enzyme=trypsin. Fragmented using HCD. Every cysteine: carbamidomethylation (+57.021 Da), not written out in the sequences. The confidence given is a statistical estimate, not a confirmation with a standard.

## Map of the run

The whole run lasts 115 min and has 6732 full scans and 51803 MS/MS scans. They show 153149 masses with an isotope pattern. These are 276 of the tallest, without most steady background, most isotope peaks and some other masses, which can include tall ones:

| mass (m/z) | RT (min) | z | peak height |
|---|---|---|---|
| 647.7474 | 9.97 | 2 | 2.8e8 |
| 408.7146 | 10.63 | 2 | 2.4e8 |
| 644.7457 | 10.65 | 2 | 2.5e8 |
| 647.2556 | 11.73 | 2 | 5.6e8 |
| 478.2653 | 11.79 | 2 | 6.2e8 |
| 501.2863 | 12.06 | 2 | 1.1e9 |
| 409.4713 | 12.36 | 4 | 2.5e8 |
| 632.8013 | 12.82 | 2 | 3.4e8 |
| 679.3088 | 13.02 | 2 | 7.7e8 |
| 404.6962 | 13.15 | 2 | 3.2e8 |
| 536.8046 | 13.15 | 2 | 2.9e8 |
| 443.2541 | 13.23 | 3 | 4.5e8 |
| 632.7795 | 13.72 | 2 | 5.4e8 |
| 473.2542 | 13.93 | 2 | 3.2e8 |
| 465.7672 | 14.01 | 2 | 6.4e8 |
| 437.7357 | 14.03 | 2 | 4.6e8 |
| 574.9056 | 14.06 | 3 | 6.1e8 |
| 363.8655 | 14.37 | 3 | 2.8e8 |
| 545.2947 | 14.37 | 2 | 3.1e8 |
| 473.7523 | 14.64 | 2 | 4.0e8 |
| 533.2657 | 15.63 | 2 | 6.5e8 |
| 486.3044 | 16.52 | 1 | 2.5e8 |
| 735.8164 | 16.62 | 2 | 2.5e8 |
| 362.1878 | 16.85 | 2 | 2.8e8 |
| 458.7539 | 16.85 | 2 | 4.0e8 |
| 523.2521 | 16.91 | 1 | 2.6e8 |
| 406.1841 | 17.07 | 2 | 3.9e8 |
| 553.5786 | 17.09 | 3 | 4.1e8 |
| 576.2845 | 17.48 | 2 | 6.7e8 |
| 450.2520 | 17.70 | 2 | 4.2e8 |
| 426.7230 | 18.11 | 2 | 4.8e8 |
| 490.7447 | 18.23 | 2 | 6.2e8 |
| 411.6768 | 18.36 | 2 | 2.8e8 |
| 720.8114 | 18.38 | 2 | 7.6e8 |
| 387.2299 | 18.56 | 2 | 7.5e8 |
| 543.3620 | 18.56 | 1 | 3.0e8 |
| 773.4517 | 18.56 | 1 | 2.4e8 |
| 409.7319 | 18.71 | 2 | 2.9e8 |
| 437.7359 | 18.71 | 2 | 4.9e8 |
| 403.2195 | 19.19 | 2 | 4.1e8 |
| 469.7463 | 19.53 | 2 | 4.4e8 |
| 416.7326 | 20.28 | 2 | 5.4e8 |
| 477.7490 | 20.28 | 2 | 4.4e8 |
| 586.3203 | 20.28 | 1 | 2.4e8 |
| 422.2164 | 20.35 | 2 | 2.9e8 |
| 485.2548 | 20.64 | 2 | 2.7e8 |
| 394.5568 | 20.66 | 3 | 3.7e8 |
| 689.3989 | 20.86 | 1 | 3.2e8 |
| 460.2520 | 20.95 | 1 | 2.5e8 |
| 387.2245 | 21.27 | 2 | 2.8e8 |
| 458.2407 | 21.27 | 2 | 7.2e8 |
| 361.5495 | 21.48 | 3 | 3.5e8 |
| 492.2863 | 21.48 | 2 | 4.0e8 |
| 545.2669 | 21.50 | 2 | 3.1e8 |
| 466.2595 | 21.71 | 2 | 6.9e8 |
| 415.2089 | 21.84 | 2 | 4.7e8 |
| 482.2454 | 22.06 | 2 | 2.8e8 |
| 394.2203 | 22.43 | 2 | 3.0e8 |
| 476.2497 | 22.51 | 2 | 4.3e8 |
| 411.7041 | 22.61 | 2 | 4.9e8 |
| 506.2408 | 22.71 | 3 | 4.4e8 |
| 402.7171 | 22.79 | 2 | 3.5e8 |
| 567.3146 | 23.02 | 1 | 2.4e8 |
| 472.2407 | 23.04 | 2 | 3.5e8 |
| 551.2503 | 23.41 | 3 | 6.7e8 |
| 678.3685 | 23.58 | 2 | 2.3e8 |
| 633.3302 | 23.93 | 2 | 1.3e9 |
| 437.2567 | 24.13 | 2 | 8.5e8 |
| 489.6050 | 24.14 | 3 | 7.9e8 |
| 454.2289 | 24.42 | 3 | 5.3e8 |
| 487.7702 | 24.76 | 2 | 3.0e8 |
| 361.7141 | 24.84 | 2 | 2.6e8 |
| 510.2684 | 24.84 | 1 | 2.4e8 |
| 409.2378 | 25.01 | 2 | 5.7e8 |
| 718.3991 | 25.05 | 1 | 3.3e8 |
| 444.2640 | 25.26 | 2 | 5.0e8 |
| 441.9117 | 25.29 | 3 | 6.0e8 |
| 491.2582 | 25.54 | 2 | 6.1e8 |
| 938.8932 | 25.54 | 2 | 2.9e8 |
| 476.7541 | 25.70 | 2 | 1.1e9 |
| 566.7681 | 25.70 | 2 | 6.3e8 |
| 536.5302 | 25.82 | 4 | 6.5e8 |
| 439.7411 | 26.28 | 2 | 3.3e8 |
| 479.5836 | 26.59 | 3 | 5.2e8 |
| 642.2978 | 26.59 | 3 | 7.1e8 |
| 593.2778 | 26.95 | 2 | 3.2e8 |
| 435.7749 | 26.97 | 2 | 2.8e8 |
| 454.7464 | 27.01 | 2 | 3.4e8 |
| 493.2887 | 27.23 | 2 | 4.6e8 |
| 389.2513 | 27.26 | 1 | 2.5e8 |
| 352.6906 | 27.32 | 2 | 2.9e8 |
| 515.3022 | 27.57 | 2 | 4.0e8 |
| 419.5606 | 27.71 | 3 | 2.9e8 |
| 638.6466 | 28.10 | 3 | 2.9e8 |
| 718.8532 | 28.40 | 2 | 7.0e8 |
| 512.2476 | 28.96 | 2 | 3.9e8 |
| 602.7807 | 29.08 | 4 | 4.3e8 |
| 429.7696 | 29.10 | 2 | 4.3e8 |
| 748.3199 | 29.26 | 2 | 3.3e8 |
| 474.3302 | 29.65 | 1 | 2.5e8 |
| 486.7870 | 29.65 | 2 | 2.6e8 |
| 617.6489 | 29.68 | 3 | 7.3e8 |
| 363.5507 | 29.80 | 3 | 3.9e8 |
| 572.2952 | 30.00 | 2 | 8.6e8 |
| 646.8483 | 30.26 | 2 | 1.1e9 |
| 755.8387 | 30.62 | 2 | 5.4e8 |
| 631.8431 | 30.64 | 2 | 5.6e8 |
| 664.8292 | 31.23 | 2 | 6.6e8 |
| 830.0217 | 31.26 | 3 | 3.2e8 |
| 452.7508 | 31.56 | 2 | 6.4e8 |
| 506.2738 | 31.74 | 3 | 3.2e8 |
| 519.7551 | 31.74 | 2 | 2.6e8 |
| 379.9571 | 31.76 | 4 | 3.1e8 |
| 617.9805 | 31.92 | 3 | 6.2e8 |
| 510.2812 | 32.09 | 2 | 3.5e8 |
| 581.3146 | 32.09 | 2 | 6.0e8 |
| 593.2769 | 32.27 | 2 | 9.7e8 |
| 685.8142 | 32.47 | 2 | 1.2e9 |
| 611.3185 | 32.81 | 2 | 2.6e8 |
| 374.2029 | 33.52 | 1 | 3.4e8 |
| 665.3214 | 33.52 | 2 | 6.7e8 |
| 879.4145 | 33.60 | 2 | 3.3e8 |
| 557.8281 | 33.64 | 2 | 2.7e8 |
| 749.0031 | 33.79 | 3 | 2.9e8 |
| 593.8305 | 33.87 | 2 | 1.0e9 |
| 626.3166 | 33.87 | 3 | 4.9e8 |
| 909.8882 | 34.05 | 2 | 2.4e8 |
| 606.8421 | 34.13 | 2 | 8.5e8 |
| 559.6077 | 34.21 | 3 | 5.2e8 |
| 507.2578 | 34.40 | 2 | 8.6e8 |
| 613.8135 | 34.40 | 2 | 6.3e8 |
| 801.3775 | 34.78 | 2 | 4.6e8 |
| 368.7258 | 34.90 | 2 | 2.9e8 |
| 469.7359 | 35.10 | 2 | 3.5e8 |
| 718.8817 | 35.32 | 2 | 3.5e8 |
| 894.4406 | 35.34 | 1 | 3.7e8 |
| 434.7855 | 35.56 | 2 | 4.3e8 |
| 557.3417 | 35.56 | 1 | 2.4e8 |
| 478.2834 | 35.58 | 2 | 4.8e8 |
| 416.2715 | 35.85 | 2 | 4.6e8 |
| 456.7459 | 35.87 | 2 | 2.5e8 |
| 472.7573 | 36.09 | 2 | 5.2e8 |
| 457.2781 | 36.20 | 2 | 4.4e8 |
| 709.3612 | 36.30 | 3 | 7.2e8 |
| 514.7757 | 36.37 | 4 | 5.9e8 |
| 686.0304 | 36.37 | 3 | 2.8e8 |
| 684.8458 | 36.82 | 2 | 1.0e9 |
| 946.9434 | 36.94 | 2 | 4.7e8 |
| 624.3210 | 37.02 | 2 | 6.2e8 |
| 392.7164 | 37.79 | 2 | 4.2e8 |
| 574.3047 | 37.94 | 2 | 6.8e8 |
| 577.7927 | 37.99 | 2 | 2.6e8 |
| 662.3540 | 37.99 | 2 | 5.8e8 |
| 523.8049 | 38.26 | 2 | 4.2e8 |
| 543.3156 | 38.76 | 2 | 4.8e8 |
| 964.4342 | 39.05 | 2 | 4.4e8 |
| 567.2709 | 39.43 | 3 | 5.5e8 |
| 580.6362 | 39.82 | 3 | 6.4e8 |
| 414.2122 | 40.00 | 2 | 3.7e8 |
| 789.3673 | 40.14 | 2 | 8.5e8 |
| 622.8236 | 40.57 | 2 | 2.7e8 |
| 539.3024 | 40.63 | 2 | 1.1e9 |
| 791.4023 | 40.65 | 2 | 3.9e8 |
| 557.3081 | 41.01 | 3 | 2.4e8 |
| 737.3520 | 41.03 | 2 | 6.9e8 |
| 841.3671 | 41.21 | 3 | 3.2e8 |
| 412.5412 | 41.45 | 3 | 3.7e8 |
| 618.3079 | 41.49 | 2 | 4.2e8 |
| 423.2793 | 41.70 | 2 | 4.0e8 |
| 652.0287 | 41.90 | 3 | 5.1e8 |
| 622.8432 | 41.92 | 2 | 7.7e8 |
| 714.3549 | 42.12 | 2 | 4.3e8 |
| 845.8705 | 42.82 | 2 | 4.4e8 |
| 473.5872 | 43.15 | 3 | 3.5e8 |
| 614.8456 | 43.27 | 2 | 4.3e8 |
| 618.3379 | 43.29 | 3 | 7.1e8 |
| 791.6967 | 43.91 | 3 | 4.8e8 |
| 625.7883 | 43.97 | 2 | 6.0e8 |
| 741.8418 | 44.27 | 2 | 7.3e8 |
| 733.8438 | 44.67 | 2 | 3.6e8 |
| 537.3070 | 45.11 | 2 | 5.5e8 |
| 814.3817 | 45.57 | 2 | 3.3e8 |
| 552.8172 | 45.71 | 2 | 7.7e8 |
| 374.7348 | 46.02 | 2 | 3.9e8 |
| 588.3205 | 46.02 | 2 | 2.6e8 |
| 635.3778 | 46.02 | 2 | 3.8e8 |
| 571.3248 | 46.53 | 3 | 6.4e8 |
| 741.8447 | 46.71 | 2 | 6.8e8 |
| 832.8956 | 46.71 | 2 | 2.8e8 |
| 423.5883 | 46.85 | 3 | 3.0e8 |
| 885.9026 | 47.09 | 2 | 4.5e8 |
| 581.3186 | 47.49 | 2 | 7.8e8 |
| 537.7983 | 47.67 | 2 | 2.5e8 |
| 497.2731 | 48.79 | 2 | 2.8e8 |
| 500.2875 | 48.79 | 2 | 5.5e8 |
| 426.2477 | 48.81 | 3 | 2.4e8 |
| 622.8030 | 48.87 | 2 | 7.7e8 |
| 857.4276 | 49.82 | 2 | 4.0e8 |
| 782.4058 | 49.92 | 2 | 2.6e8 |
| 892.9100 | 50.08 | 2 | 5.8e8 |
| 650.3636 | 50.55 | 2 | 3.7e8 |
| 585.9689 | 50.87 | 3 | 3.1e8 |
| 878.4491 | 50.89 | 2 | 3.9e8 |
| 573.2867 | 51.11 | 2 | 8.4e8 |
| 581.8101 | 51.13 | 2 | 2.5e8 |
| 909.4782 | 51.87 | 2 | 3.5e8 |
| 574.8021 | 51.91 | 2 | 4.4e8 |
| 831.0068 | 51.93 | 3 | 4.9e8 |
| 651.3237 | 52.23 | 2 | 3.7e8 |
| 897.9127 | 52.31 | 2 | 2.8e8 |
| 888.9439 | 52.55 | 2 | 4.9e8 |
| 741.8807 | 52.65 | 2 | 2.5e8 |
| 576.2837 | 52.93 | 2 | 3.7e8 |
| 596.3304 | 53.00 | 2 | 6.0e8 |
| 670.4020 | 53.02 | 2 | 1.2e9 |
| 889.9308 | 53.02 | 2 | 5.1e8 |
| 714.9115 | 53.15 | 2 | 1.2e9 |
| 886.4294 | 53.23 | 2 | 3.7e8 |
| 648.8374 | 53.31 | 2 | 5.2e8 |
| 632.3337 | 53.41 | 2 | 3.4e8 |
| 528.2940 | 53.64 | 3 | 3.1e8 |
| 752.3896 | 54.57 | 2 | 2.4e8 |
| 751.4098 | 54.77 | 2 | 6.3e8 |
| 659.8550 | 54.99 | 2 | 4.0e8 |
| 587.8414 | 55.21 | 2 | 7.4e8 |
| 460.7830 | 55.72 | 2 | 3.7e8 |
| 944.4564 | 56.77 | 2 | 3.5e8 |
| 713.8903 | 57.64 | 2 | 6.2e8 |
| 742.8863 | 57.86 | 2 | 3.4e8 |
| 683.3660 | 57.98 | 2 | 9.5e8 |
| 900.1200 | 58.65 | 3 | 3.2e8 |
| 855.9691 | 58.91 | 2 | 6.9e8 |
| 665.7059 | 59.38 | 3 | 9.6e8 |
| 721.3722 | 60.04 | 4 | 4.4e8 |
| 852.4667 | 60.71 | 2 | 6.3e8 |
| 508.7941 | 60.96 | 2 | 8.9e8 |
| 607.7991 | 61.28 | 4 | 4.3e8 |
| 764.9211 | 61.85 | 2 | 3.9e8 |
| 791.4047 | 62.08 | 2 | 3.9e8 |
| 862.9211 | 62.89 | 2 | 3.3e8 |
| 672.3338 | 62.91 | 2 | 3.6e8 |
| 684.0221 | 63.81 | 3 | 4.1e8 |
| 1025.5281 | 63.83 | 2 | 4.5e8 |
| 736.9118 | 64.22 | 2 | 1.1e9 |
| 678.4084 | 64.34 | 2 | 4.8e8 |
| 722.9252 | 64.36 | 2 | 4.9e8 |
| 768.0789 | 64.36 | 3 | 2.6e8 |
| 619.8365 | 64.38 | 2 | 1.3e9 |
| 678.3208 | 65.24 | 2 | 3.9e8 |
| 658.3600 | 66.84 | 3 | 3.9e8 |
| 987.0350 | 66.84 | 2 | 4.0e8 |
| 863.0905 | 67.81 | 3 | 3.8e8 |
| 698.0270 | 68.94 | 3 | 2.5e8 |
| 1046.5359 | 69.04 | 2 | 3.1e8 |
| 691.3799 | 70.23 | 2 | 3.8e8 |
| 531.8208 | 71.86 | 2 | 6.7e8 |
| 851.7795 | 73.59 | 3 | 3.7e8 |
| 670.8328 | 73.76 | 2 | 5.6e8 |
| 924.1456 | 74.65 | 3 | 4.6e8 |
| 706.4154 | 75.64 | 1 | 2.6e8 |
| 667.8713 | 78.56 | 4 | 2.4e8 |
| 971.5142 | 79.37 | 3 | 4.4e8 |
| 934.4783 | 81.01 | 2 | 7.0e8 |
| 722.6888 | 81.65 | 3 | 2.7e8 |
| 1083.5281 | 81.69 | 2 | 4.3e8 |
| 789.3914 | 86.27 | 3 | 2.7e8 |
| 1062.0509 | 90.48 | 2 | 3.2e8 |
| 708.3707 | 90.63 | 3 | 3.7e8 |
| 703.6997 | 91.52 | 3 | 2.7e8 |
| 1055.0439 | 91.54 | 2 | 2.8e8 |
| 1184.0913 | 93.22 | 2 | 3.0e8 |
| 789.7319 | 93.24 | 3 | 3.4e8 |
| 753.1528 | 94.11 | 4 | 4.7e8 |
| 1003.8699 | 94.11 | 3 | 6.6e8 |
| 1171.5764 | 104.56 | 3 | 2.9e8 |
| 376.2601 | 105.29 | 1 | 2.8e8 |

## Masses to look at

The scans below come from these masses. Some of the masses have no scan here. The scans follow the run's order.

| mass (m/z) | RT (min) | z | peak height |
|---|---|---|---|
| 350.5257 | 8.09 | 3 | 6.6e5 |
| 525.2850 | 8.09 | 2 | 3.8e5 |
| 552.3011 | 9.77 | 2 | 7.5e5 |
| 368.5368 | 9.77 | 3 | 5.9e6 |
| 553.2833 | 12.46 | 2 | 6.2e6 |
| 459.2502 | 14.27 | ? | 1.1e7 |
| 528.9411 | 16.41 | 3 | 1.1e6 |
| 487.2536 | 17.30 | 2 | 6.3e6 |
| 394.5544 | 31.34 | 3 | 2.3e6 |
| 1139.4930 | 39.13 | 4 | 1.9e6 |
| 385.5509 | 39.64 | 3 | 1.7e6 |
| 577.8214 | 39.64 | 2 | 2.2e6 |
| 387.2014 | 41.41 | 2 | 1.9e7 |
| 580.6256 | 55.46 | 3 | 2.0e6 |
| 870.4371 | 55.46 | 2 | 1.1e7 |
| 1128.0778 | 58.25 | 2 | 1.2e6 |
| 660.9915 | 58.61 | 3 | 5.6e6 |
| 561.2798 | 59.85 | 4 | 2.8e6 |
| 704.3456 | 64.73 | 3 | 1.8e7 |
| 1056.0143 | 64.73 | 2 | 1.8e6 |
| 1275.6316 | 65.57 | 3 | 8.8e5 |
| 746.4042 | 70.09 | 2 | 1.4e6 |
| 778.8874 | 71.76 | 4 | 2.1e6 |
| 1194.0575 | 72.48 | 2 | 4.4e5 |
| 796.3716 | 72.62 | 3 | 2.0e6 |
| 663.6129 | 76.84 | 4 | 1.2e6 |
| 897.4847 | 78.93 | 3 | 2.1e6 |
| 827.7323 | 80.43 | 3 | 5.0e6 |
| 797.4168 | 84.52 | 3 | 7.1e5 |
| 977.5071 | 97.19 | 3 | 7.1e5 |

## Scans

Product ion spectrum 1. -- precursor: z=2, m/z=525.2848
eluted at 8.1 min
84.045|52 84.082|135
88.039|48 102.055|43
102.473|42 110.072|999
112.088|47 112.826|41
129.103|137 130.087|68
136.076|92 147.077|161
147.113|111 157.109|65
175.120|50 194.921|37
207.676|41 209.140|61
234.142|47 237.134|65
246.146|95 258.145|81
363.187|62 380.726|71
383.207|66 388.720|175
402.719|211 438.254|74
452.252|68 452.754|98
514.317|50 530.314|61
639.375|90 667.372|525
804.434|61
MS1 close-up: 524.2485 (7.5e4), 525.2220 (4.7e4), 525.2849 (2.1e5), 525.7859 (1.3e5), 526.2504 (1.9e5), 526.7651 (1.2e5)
Match: RPYIHHVQ - probable
Explained peaks:
- 110.072: imm H
- 667.372: b5
- 402.719: b6++
- 147.077: y1
- 246.146: y2
- 136.076: imm Y
- 639.375: a5
- 452.252: b7++
- 383.207: y3
- 237.134: b2-NH3
- 804.434: b6
- 530.314: b4
- 84.045: imm Q-NH3
- 112.088: imm R-NH3

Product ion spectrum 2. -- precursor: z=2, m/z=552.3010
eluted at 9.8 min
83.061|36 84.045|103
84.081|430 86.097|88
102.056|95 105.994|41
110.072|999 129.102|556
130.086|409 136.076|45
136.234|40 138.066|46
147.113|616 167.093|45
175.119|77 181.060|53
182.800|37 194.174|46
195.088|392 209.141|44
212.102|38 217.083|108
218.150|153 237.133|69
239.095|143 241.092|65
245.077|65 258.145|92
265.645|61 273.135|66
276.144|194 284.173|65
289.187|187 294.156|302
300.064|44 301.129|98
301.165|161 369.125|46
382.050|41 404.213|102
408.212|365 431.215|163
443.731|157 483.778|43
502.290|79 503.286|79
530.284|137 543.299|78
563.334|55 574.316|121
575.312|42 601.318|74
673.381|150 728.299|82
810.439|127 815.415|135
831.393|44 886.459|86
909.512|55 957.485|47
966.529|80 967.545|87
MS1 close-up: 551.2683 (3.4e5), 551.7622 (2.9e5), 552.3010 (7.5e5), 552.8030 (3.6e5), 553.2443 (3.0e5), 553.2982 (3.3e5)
Match: HGVHVAVDAAK - confident
Explained peaks:
- 110.072: imm H
- 147.113: y1
- 129.102: y1-H2O
- 84.081: imm K-NH3
- 130.086: y1-NH3
- 195.088: b2
- 408.212: b8++
- 294.156: b3
- 276.144: b3-H2O
- 289.187: y3
- 431.215: b4
- 301.165: b6++
- 443.731: b9++
- 218.150: y2
- 673.381: y7
- 530.284: b5
- 815.415: b8
- 810.439: y8
- 574.316: y6
- 404.213: y4
- 886.459: b9
- 966.529: y10
- 502.290: a5
- 503.286: y5
- 543.299: p-H2O++
- 601.318: b6
- 237.133: internal VH
- 265.645: b5++
- 909.512: y9
- 957.485: b10
- 167.093: a2
- 209.141: internal VH-CO
- 483.778: y10++

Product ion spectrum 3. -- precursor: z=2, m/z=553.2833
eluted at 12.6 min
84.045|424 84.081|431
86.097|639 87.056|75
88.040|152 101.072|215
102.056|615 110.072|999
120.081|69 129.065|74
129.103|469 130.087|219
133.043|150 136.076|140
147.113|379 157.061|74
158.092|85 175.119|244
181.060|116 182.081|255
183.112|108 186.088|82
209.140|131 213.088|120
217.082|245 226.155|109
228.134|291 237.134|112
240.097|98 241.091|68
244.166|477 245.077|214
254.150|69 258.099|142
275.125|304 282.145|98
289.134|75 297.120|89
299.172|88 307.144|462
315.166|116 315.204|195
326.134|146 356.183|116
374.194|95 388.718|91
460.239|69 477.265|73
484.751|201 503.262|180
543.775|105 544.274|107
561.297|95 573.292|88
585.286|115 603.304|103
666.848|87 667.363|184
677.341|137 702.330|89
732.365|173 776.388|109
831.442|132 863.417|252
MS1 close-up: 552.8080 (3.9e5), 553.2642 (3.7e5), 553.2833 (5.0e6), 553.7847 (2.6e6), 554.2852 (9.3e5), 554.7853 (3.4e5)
Match: HHVQTPVCK - confident
Explained peaks:
- 110.072: imm H
- 129.103: y1-H2O
- 307.144: y2
- 84.081: imm K-NH3
- 84.045: imm Q-NH3
- 147.113: y1
- 275.125: b2
- 130.087: y1-NH3
- 101.072: imm Q
- 484.751: y8++
- 503.262: y4
- 732.365: y6
- 133.043: imm C(cam)
- 831.442: y7
- 356.183: b3-H2O
- 585.286: b5-H2O
- 544.274: p-H2O++
- 603.304: b5
- 374.194: b3
- 289.134: y2-H2O

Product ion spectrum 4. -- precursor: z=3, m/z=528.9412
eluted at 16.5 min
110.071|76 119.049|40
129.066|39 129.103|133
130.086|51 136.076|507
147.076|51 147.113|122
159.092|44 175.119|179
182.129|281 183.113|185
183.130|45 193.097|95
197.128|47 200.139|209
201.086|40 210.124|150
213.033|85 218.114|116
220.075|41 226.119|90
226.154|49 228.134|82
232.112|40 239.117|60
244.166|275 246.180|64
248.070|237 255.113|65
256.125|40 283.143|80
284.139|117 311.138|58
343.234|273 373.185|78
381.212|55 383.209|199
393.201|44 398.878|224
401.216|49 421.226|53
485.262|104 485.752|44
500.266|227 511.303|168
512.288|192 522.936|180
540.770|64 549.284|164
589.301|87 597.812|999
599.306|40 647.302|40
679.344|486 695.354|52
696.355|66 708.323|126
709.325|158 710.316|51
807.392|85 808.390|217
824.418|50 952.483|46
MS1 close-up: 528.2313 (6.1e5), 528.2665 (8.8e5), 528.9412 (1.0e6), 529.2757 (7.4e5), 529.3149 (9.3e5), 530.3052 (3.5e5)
Match: QVYPQQQGRPPMR - confident
Explained peaks:
- 597.812: y10++
- 136.076: imm Y
- 679.344: y11++
- 500.266: y4
- 398.878: y10+++
- 200.139: a2
- 522.936: p-H2O+++
- 175.119: y1
- 549.284: y9++
- 210.124: b2-H2O
- 485.262: y8++
- 226.119: internal PQ
- 589.301: y10-NH3++
- 228.134: b2
- 373.185: b3-H2O
- 696.355: y6-NH3
- 540.770: y9-NH3++
- 421.226: y7++
- 695.354: internal PQQQGR
- 824.418: y7-NH3
- 952.483: y8-NH3

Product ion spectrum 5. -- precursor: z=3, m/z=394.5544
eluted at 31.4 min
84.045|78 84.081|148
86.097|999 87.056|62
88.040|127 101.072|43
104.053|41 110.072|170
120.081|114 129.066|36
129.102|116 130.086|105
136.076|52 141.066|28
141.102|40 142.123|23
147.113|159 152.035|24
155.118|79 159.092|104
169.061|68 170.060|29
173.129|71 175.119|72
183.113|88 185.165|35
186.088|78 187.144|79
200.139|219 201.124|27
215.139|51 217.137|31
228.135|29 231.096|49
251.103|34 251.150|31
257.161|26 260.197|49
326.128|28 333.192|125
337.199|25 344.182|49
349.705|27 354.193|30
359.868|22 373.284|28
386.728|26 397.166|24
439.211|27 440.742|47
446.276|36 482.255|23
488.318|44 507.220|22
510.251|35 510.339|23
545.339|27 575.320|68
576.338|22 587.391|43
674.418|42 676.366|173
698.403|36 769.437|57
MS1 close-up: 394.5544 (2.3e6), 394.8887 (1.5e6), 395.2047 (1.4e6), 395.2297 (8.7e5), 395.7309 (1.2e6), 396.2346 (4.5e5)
Match: NLGQAGMHLLK - confident
Explained peaks:
- 86.097: imm L/I
- 200.139: a2
- 110.072: imm H
- 147.113: y1
- 84.081: imm K-NH3
- 129.102: y1-H2O
- 130.086: y1-NH3
- 187.144: y3++
- 84.045: imm Q-NH3
- 186.088: internal GQ
- 87.056: a1
- 769.437: y7
- 260.197: y2
- 440.742: y8-NH3++
- 101.072: imm Q
- 104.053: imm M
- 129.066: internal AG
- 698.403: y6
- 251.150: internal HL
- 228.135: b2
- 373.284: y3
- 326.128: internal GMH
- 349.705: y6++
- 439.211: internal GMHL
- 257.161: a3
- 397.166: internal AGMH
- 510.339: y4

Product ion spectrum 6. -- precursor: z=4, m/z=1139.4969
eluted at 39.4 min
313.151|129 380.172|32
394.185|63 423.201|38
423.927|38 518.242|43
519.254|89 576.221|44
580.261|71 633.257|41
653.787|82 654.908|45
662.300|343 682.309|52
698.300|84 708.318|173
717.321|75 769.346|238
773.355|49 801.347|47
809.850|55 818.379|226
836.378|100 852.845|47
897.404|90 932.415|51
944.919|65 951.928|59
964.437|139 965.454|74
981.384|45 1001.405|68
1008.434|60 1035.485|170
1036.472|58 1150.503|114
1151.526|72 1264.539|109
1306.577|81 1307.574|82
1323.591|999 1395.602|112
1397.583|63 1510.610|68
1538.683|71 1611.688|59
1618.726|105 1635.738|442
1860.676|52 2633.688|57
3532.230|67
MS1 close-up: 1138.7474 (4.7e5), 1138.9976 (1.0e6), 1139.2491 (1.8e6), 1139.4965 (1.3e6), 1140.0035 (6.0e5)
Match: HQQWQQQADNMN(+0.98)TQNYTYSTTGYQPSQPSGGQQSYNETR isolated at M+2 - possible; else HQQWQQQADNMNTQNYTYSTTGYQPSQPSGGQQSYNETR isolated at M+3 - unlikely; else HQQWQQQADNMNTQN(+0.98)YTYSTTGYQPSQPSGGQQSYNETR isolated at M+2 - unlikely
Explained peaks for the leading candidate:
- 1323.591: y12
- 1635.738: y15
- 662.300: y12++
- 769.346: y6
- 818.379: y15++
- 708.318: b5
- 1035.485: b8
- 964.437: b7
- 313.151: internal QPS
- 1150.503: b9
- 1395.602: b11
- 1264.539: b10
- 1618.726: y15-NH3
- 836.378: b6
- 897.404: y7
- 519.254: y4
- 698.300: b11++
- 1307.574: y12-NH3 13C
- 653.787: y12-NH3++
- 1306.577: y12-NH3
- 717.321: y13-H2O++
- 1538.683: y14
- 580.261: b4
- 1510.610: b12
- 394.185: b3
- 1008.434: y8-NH3
- 1611.688: b13
- 809.850: y15-NH3++
- 682.309: y5
- 518.242: b8++

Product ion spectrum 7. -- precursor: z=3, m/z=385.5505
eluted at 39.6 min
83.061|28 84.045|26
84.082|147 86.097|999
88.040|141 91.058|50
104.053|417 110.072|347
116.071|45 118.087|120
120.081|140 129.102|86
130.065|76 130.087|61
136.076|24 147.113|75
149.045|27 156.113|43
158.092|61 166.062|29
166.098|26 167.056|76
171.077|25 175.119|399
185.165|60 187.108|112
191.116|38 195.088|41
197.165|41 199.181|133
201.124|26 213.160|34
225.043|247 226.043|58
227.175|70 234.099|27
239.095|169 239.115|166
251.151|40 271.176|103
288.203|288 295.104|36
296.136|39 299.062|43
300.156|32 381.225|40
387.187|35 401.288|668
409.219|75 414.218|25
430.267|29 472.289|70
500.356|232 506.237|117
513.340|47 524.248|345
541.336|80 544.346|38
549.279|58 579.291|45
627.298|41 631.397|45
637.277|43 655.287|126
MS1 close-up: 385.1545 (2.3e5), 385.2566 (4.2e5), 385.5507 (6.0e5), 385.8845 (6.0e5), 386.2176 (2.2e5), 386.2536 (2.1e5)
Match: HTGIDMVIIR - confident
Explained peaks:
- 86.097: imm L/I
- 401.288: y3
- 104.053: imm M
- 175.119: y1
- 110.072: imm H
- 524.248: b5
- 288.203: y2
- 500.356: y4
- 239.115: b2
- 88.040: imm D
- 199.181: internal II-CO
- 655.287: b6
- 506.237: b5-H2O
- 271.176: y2-NH3
- 409.219: b4
- 227.175: internal II
- 158.092: y1-NH3
- 185.165: internal VI-CO
- 631.397: y5
- 637.277: b6-H2O
- 381.225: a4
- 296.136: b3
- 387.187: internal TGID
- 213.160: internal VI

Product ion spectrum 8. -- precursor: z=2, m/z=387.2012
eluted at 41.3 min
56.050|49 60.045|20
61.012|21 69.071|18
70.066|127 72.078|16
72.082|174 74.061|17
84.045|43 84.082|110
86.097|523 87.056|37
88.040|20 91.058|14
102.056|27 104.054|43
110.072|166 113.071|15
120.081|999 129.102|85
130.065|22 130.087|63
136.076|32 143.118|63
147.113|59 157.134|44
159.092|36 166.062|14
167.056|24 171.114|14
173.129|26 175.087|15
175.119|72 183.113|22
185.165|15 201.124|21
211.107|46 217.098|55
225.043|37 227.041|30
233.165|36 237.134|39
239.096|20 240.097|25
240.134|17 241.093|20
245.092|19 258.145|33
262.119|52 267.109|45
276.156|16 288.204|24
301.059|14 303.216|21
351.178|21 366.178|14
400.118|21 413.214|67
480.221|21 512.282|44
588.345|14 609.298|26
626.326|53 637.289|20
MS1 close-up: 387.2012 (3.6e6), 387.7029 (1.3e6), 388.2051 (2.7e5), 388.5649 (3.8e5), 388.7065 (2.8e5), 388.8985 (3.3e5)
Match: no reliable match

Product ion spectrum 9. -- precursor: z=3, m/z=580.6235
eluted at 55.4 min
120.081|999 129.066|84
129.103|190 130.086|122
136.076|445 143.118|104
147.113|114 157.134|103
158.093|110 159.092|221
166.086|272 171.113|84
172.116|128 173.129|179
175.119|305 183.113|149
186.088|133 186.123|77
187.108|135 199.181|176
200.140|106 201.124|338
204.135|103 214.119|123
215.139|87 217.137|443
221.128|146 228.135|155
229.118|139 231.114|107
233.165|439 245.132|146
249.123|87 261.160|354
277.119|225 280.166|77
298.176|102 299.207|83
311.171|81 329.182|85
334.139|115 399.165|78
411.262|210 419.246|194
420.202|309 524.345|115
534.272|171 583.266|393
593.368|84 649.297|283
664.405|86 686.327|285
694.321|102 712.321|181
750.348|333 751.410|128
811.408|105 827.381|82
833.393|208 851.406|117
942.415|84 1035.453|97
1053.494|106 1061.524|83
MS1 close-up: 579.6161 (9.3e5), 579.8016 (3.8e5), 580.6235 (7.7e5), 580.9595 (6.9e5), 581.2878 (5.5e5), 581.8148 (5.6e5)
Match: IFVGGLTSNTTDDLMR - probable
Explained peaks:
- 120.081: imm F
- 233.165: a2
- 261.160: b2
- 750.348: y6
- 175.119: y1
- 649.297: y5
- 833.393: y7-H2O
- 419.246: y3
- 534.272: y4
- 228.135: internal GGL
- 214.119: internal VGG
- 851.406: y7
- 158.093: y1-NH3
- 1035.453: y9-NH3
- 329.182: internal GGLT

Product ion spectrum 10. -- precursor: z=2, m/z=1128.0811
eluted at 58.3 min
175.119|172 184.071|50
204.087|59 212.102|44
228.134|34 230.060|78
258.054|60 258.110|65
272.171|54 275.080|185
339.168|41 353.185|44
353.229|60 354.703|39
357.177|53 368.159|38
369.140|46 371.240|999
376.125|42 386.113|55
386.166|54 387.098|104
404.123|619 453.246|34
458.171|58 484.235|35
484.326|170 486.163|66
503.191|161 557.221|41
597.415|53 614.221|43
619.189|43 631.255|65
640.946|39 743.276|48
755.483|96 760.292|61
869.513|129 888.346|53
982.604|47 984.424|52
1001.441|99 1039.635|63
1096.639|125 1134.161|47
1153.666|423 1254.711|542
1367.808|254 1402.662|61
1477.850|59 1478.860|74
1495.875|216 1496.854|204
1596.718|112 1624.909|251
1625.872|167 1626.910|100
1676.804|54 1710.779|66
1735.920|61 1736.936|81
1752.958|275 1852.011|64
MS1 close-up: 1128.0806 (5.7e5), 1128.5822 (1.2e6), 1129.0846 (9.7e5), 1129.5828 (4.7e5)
Match: CNEVQEQLTGGGLNGTLIPVR - confident
Explained peaks:
- 371.240: y3
- 404.123: b3
- 1254.711: y13
- 1153.666: y12
- 1752.958: y17
- 1367.808: y14
- 1624.909: y16
- 1495.875: y15
- 275.080: b2
- 175.119: y1
- 484.326: y4
- 503.191: b4
- 869.513: y8
- 1096.639: y11
- 387.098: b3-NH3
- 1001.441: b8
- 755.483: y7
- 1736.936: y17-NH3 13C
- 1478.860: y15-NH3
- 486.163: b4-NH3
- 631.255: b5
- 258.110: internal QE
- 1852.011: y18
- 1039.635: y10
- 760.292: b6
- 1735.920: y17-NH3
- 258.054: b2-NH3
- 353.229: y3-H2O
- 1477.850: y15-H2O
- 386.113: b3-H2O
- 386.166: internal QEQ
- 357.177: internal EVQ
- 597.415: y5
- 888.346: b7
- 984.424: b8-NH3
- 743.276: b6-NH3
- 982.604: y9
- 614.221: b5-NH3
- 376.125: a3
- 339.168: internal EVQ-H2O
- 368.159: internal QEQ-H2O
- 228.134: internal VQ

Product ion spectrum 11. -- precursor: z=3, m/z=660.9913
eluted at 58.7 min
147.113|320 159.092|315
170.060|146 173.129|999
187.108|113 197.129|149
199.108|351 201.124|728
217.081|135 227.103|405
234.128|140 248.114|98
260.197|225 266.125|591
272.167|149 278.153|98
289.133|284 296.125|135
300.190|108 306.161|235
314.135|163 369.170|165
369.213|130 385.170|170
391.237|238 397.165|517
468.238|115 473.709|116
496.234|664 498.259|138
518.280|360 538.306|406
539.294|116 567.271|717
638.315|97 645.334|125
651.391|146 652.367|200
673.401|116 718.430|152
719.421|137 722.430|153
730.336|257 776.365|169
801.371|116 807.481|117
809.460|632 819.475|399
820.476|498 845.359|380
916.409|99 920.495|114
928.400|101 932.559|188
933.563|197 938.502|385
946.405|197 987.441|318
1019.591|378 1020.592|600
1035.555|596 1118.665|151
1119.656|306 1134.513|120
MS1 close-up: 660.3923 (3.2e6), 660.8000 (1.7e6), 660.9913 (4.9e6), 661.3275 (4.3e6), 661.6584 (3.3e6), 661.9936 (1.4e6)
Match: AGHMVAYDTPESAIFMLK - confident
Explained peaks:
- 567.271: b6
- 496.234: b5
- 809.460: y7
- 1035.555: y9
- 266.125: b3
- 397.165: b4
- 538.306: y4
- 227.103: internal PE
- 938.502: y8
- 845.359: b8
- 518.280: y9++
- 199.108: internal TP
- 147.113: y1
- 730.336: b7
- 391.237: y3
- 260.197: y2
- 946.405: b9
- 385.170: internal PESA
- 369.170: a4
- 314.135: internal DTP
- 722.430: y6
- 651.391: y5
- 498.259: internal PESAI
- 296.125: internal DTP-H2O
- 217.081: internal DT
- 473.709: b9++
- 468.238: a5
- 920.495: y8-H2O
- 928.400: b9-H2O
- 248.114: b3-H2O

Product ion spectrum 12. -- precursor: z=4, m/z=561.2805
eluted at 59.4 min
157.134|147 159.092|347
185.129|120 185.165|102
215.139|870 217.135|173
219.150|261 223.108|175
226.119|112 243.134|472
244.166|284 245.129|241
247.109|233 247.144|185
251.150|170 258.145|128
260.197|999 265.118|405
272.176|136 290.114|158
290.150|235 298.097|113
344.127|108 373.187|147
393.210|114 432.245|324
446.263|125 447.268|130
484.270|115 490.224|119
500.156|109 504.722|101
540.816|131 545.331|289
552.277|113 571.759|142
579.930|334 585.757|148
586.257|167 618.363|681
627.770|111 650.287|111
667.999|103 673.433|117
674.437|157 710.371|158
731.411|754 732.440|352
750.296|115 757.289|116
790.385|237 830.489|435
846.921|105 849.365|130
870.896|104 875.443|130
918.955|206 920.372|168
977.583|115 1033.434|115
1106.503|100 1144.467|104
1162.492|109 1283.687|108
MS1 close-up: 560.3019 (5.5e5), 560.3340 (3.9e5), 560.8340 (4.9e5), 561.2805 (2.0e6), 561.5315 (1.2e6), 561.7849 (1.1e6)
Match: IEYSGICHSDLHVWLGDLK - confident
Explained peaks:
- 260.197: y2
- 215.139: a2
- 731.411: y6
- 243.134: b2
- 830.489: y7
- 159.092: imm W
- 432.245: y4
- 545.331: y5
- 790.385: y13++
- 918.955: y16++
- 251.150: internal LH
- 710.371: y12++
- 540.816: y9++
- 875.443: y15++
- 258.145: internal SGI
- 484.270: y8++
- 298.097: internal CH
- 500.156: internal CHSD
- 1162.492: b10
- 846.921: y14++
- 1144.467: b10-H2O

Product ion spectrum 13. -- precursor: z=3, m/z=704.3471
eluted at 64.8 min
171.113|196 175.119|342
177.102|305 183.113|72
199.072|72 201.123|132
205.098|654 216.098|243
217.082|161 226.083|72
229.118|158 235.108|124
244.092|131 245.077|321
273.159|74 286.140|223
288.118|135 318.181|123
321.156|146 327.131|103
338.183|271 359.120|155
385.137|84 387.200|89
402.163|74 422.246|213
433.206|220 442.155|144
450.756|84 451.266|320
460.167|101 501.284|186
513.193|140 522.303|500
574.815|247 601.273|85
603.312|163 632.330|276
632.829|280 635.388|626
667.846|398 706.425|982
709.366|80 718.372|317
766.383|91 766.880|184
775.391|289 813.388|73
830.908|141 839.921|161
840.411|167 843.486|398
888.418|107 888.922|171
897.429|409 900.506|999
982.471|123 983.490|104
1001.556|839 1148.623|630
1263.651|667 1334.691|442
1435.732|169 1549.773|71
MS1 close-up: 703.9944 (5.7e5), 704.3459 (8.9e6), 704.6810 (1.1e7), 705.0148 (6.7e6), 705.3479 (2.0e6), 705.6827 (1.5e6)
Match: FGLDENTADFTGHALALYR - confident
Explained peaks:
- 900.506: y8
- 706.425: y6
- 1001.556: y9
- 1263.651: y11
- 205.098: b2
- 1148.623: y10
- 635.388: y5
- 522.303: y4
- 1334.691: y12
- 897.429: y16++
- 667.846: y12++
- 843.486: y7
- 175.119: y1
- 245.077: internal DE
- 451.266: y3
- 718.372: y13++
- 177.102: a2
- 775.391: y14++
- 632.829: y11++ 13C
- 632.330: y11++
- 338.183: y2
- 574.815: y10++
- 216.098: internal NT
- 286.140: internal GLD
- 433.206: b4
- 422.246: y7++
- 171.113: internal GL
- 501.284: y9++
- 766.880: y14-NH3++
- 888.922: y16-NH3++
- 1435.732: y13
- 217.082: internal DE-CO
- 839.921: y15++
- 229.118: internal LD
- 359.120: internal DEN
- 321.156: y2-NH3
- 830.908: y15-H2O++
- 288.118: internal TAD
- 201.123: internal LD-CO
- 244.092: internal EN
- 982.471: y18++
- 318.181: b3
- 888.418: y16-H2O++
- 460.167: internal DENT
- 766.383: y14-H2O++
- 450.756: y8++
- 709.366: y13-H2O++
- 402.163: internal NTAD
- 226.083: internal EN-H2O
- 1549.773: y14

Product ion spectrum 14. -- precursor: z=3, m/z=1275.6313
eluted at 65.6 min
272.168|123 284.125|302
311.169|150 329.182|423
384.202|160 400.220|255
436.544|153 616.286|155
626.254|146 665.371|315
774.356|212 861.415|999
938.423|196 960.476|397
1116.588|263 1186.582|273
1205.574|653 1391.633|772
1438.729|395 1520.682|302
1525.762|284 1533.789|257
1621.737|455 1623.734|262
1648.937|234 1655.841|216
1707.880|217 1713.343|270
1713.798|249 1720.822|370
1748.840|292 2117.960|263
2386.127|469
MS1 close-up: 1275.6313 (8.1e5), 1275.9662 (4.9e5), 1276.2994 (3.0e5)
Match: SQLADTSAPAIFHVPTAPADIVTEGEGSTVGQGSEIDR isolated at M+1 - probable
Explained peaks:
- 861.415: y8
- 1391.633: y14
- 1205.574: y12
- 2386.127: y24
- 1621.737: y16
- 329.182: b3
- 960.476: y9
- 1438.729: b14
- 1720.822: y17
- 284.125: internal PAD
- 1520.682: y15
- 1525.762: y30++
- 400.220: b4
- 1707.880: b17
- 774.356: b8
- 384.202: internal FHV
- 616.286: b6
- 311.169: b3-H2O

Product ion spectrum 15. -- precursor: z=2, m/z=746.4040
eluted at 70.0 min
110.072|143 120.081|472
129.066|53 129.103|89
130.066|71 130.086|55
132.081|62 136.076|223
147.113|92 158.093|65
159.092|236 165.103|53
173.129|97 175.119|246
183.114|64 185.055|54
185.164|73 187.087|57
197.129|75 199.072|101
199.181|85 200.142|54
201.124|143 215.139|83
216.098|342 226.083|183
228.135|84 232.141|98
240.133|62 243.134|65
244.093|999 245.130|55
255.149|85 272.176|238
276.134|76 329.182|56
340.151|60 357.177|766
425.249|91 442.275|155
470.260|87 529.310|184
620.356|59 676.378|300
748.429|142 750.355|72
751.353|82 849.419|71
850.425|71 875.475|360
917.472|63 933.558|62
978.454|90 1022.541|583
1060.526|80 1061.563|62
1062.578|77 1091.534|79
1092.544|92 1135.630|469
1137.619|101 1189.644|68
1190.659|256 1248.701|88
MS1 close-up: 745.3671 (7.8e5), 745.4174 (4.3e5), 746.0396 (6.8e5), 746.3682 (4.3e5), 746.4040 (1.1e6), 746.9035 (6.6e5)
Match: NEILFQAFSPLGR - confident
Explained peaks:
- 244.093: b2
- 357.177: b3
- 1022.541: y9
- 120.081: imm F
- 1135.630: y10
- 875.475: y8
- 216.098: a2
- 676.378: y6
- 175.119: y1
- 529.310: y5
- 226.083: b2-H2O
- 442.275: y4
- 232.141: y2
- 425.249: y4-NH3
- 1248.701: y11
- 470.260: b4
- 215.139: internal EI-CO
- 276.134: internal FQ
- 243.134: internal EI
- 158.093: y1-NH3
- 340.151: b3-NH3
- 329.182: a3

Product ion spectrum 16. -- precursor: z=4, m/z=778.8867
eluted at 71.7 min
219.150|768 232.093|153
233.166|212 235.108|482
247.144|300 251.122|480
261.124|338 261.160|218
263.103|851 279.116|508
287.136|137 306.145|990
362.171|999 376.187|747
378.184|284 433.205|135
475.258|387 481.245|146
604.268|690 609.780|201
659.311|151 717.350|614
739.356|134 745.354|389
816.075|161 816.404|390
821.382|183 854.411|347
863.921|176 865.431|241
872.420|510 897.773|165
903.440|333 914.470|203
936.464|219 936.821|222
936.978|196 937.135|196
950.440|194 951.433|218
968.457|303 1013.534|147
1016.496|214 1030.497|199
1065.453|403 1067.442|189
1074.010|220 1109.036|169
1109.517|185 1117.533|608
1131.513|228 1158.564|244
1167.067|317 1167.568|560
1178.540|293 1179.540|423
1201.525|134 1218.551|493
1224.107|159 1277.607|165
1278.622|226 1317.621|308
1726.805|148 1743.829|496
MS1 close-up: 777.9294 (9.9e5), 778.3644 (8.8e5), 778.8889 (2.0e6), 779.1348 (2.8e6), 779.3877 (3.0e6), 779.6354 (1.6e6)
Match: SAFVDFLVSSGMKPESIVSYNHLGNNDGK - confident
Explained peaks:
- 362.171: internal FVD
- 306.145: b3
- 263.103: internal DF
- 219.150: internal FV-CO
- 376.187: internal DFL
- 604.268: y6
- 717.350: y7
- 1117.533: y21++
- 1167.568: y22++ 13C
- 872.420: y16++
- 1743.829: y16
- 1218.551: y11
- 235.108: internal DF-CO
- 816.404: y23+++ 13C
- 745.354: y21+++
- 475.258: internal VDFL
- 854.411: y8
- 903.440: y25+++
- 1167.067: y22++
- 1317.621: y12
- 968.457: y9
- 247.144: internal FV
- 1158.564: y22-NH3++
- 1131.513: y10
- 1074.010: y20++
- 936.464: y17++
- 951.433: y9-NH3
- 261.160: internal FL
- 233.166: internal FL-CO
- 609.780: y11++
- 1030.497: y19++
- 950.440: y9-H2O
- 816.075: y23+++
- 232.093: internal SSG
- 659.311: y12++
- 1726.805: y16-NH3
- 433.205: y4
- 1201.525: y11-NH3
Looks chimeric with: MFVLDEADEMLSR (2+), giving b2 279.116, b3 378.184, y7 821.382, y9 1065.453, y10 1178.540, y11 1277.607

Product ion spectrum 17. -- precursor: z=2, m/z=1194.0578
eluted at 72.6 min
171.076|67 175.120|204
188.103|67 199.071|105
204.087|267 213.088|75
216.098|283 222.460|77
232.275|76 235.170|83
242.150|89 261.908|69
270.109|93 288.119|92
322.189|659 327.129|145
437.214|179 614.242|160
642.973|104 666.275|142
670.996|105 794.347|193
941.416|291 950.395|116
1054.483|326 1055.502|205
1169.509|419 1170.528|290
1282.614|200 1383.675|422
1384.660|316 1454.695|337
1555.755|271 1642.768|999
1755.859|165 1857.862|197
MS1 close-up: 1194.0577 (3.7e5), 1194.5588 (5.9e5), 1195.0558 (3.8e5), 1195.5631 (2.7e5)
Match: NTEGETISTATLDIFQNDDFR - confident
Explained peaks:
- 1642.768: y14
- 322.189: y2
- 1383.675: y11
- 1169.509: y9
- 1454.695: y12
- 1054.483: y8
- 941.416: y7
- 216.098: b2
- 1555.755: y13
- 175.120: y1
- 1282.614: y10
- 794.347: y6
- 437.214: y3
- 1755.859: y15
- 614.242: b6-H2O
- 327.129: b3-H2O
- 666.275: y5
- 199.071: b2-NH3
- 270.109: internal TEG-H2O
- 288.119: internal TEG
- 188.103: a2

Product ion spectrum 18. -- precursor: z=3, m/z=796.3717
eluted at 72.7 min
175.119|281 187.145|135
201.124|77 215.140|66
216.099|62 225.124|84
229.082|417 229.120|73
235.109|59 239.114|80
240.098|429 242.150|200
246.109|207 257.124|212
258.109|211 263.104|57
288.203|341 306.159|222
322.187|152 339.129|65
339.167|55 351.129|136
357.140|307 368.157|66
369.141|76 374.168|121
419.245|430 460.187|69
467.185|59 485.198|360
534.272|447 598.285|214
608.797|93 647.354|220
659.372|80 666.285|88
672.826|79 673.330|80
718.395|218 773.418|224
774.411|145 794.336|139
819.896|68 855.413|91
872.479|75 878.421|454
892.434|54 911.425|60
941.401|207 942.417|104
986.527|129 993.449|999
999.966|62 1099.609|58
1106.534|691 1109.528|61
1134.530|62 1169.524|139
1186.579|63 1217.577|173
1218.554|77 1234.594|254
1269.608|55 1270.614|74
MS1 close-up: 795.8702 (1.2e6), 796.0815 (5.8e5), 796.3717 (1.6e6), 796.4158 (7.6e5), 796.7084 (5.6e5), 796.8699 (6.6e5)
The same neutral mass as scan 17, in a different charge state and at about the same time. Recurring here: scan 17's b2, y1, y2, y5, y6, y7 and y9.
Match: NTEGETISTATLDIFQNDDFR - probable
Explained peaks:
- 878.421: y15++
- 175.119: y1
- 941.401: y7
- 322.187: y2
- 1169.524: y9
- 794.336: y6
- 666.285: y5
- 216.099: b2

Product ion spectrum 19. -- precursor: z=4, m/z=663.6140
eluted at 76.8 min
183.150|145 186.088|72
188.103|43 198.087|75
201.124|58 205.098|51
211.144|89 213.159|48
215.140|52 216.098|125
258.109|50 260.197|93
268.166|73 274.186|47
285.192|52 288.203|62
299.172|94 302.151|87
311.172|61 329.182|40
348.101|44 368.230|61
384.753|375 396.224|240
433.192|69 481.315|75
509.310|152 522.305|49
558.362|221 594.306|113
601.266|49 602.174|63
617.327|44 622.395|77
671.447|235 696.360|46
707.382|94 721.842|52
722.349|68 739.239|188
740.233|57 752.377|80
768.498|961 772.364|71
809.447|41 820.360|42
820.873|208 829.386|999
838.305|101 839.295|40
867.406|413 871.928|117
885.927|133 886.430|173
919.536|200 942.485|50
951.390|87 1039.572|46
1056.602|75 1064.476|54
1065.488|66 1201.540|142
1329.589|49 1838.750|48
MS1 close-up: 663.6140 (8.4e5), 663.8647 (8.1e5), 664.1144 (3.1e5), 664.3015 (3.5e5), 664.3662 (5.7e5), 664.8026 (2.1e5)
Match: NTIQHILVHMEN(-17.03)EDILPLGQILK - likely
Explained peaks:
- 829.386: b14++
- 768.498: y7
- 384.753: y7++
- 396.224: internal PLGQ
- 671.447: y6
- 558.362: y5
- 820.873: b14-NH3++
- 919.536: b8
- 886.430: b15++ 13C
- 509.310: internal PLGQI
- 183.150: internal LP-CO
- 885.927: b15++
- 216.098: b2
- 299.172: internal LGQ
- 707.382: b6
- 260.197: y2
- 211.144: internal LP
- 622.395: internal PLGQIL
- 198.087: b2-H2O
- 1056.602: b9
- 268.166: internal PLG
- 186.088: internal GQ
- 311.172: b3-H2O
- 215.140: internal TI
- 213.159: internal LV
- 1039.572: b9-NH3
- 188.103: a2
- 329.182: b3

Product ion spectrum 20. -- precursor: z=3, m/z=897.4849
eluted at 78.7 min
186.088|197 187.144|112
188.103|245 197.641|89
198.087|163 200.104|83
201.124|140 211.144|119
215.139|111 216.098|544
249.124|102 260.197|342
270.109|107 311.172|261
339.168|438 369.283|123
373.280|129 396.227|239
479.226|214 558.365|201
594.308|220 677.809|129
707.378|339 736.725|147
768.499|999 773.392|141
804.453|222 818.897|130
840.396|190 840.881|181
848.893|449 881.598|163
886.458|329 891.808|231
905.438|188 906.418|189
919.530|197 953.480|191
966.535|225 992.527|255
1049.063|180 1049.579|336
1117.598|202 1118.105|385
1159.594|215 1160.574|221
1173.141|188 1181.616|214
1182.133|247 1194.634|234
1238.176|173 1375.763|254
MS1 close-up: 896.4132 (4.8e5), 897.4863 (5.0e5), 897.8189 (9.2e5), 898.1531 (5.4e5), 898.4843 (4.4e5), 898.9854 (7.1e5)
Match: NTIQHILVHMENEDILPLGQILK with a sodium ion in place of a proton (+21.982 Da); the site is not settled - probable
Explained peaks:
- 768.499: y7
- 216.098: b2
- 848.893: b14++
- 1118.105: y19++ 13C
- 260.197: y2
- 707.378: b6
- 886.458: y15++
- 311.172: b3-H2O
- 992.527: y17++
- 188.103: a2
- 396.227: internal PLGQ
- 891.808: p-NH3+++
- 594.308: b5
- 1159.594: b20++
- 1181.616: y20++
- 1117.598: y19++
- 558.365: y5
- 186.088: internal GQ
- 919.530: b8
- 1173.141: y20-NH3++
- 905.438: b15++
- 1049.063: y18++
- 1238.176: y21++
- 881.598: y8
- 198.087: b2-H2O
- 373.280: y3
- 211.144: internal LP
- 187.144: y3++
- 215.139: internal TI

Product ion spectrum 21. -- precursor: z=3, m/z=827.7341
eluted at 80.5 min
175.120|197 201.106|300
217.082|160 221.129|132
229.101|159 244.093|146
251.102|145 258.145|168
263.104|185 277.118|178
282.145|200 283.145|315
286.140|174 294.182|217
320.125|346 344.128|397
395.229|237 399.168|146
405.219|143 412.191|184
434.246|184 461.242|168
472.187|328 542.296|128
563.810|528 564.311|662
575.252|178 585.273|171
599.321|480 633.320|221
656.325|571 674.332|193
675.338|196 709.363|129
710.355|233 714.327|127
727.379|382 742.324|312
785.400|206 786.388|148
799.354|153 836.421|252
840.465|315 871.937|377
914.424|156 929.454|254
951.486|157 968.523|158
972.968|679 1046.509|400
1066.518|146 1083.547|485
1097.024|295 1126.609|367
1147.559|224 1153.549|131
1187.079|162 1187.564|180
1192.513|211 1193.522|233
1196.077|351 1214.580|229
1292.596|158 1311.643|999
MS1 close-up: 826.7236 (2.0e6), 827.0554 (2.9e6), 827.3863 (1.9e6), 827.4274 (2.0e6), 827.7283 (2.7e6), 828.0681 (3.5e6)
Match: FYTACVLSEVPMDQLQGFTFK - confident
Explained peaks:
- 1311.643: y11
- 656.325: y11++
- 1083.547: y9
- 599.321: y5
- 344.128: internal PMD
- 727.379: y6
- 472.187: internal PMDQ
- 283.145: a2
- 840.465: y7
- 742.324: b6
- 395.229: y3
- 710.355: y6-NH3
- 1214.580: y10
- 294.182: y2
- 412.191: b3
- 585.273: internal PMDQL
- 968.523: y8
- 951.486: y8-NH3
- 1066.518: y9-NH3
- 709.363: y6-H2O
- 542.296: y4
- 714.327: a6

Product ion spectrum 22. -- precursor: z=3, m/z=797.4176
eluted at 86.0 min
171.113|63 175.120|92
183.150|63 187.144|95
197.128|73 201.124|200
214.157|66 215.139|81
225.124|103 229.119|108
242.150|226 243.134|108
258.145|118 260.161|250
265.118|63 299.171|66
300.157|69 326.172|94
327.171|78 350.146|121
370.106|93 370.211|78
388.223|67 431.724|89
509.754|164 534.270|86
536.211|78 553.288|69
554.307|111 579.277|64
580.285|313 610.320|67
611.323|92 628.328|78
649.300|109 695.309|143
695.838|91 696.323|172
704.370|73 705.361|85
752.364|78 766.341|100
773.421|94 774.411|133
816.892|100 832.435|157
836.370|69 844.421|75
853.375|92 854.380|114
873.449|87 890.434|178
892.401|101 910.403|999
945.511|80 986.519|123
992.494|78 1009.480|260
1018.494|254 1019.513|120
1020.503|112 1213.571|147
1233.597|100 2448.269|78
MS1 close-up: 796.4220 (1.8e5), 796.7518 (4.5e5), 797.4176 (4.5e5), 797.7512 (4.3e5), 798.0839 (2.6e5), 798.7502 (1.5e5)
Match: ADPHDIAGLQISGDIELSGIQIQ - probable
Explained peaks:
- 1018.494: b10
- 260.161: y2
- 242.150: y2-H2O
- 890.434: b9
- 509.754: b10++
- 350.146: internal DPH
- 258.145: internal ISG
- 649.300: b6
- 243.134: y2-NH3
- 816.892: b16++
- 695.838: b14++
- 873.449: b17++
- 534.270: internal PHDIA
- 370.211: y3-H2O
- 752.364: b15++
- 536.211: b5
- 628.328: y6-NH3
- 300.157: internal DIA
- 388.223: y3
- 299.171: internal GLQ

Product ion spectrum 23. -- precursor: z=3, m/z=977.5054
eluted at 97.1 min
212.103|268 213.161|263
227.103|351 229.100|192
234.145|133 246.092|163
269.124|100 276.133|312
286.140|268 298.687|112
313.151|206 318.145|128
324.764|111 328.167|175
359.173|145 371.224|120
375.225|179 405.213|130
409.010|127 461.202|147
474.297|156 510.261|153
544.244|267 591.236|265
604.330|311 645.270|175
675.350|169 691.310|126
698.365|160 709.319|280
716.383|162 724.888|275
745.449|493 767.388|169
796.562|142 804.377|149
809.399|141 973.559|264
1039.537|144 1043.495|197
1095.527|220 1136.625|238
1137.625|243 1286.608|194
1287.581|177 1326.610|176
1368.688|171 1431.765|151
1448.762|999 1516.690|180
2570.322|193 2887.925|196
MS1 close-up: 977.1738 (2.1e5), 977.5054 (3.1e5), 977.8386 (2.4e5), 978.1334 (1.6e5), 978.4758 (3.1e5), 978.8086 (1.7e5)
Match: GDIFQLPEFSTFVPNTYDIGTIVLDK isolated at M+1 - probable
Explained peaks:
- 1448.762: y13
- 745.449: y7
- 709.319: internal PEFSTF
- 724.888: y13++
- 286.140: b3
- 544.244: b5-NH3
- 973.559: y9
- 1137.625: y10 13C
- 1136.625: y10
- 313.151: internal PNT
- 375.225: y3
- 474.297: y4
- 461.202: internal PEFS

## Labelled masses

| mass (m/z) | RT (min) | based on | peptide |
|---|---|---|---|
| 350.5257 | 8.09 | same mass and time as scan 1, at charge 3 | RPYIHHVQ |
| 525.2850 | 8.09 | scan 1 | RPYIHHVQ |
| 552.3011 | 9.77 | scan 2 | HGVHVAVDAAK |
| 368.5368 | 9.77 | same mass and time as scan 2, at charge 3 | HGVHVAVDAAK |
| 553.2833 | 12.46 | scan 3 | HHVQTPVCK |
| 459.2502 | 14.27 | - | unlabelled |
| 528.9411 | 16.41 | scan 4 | QVYPQQQGRPPMR |
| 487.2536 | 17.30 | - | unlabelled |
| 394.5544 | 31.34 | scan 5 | NLGQAGMHLLK |
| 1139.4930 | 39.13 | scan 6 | HQQWQQQADNMN(+0.98)TQNYTYSTTGYQPSQPSGGQQSYNETR isolated at M+2 (uncertain) |
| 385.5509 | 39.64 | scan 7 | HTGIDMVIIR |
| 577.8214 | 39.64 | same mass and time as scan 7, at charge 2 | HTGIDMVIIR |
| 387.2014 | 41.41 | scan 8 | unlabelled |
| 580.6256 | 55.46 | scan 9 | IFVGGLTSNTTDDLMR |
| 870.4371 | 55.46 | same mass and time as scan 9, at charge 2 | IFVGGLTSNTTDDLMR |
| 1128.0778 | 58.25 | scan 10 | CNEVQEQLTGGGLNGTLIPVR |
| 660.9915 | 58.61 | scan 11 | AGHMVAYDTPESAIFMLK |
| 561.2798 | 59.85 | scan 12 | IEYSGICHSDLHVWLGDLK |
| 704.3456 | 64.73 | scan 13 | FGLDENTADFTGHALALYR |
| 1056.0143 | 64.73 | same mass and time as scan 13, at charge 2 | FGLDENTADFTGHALALYR |
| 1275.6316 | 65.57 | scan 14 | SQLADTSAPAIFHVPTAPADIVTEGEGSTVGQGSEIDR isolated at M+1 |
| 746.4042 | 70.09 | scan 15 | NEILFQAFSPLGR |
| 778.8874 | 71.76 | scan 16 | SAFVDFLVSSGMKPESIVSYNHLGNNDGK |
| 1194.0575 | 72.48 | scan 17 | NTEGETISTATLDIFQNDDFR |
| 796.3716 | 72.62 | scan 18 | NTEGETISTATLDIFQNDDFR |
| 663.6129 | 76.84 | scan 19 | NTIQHILVHMEN(-17.03)EDILPLGQILK (uncertain) |
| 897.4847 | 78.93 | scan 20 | NTIQHILVHMENEDILPLGQILK plus a sodium ion in place of a proton (+21.982 Da), site not determined |
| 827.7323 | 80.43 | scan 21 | FYTACVLSEVPMDQLQGFTFK |
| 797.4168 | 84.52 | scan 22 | ADPHDIAGLQISGDIELSGIQIQ |
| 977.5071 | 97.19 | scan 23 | GDIFQLPEFSTFVPNTYDIGTIVLDK isolated at M+1 |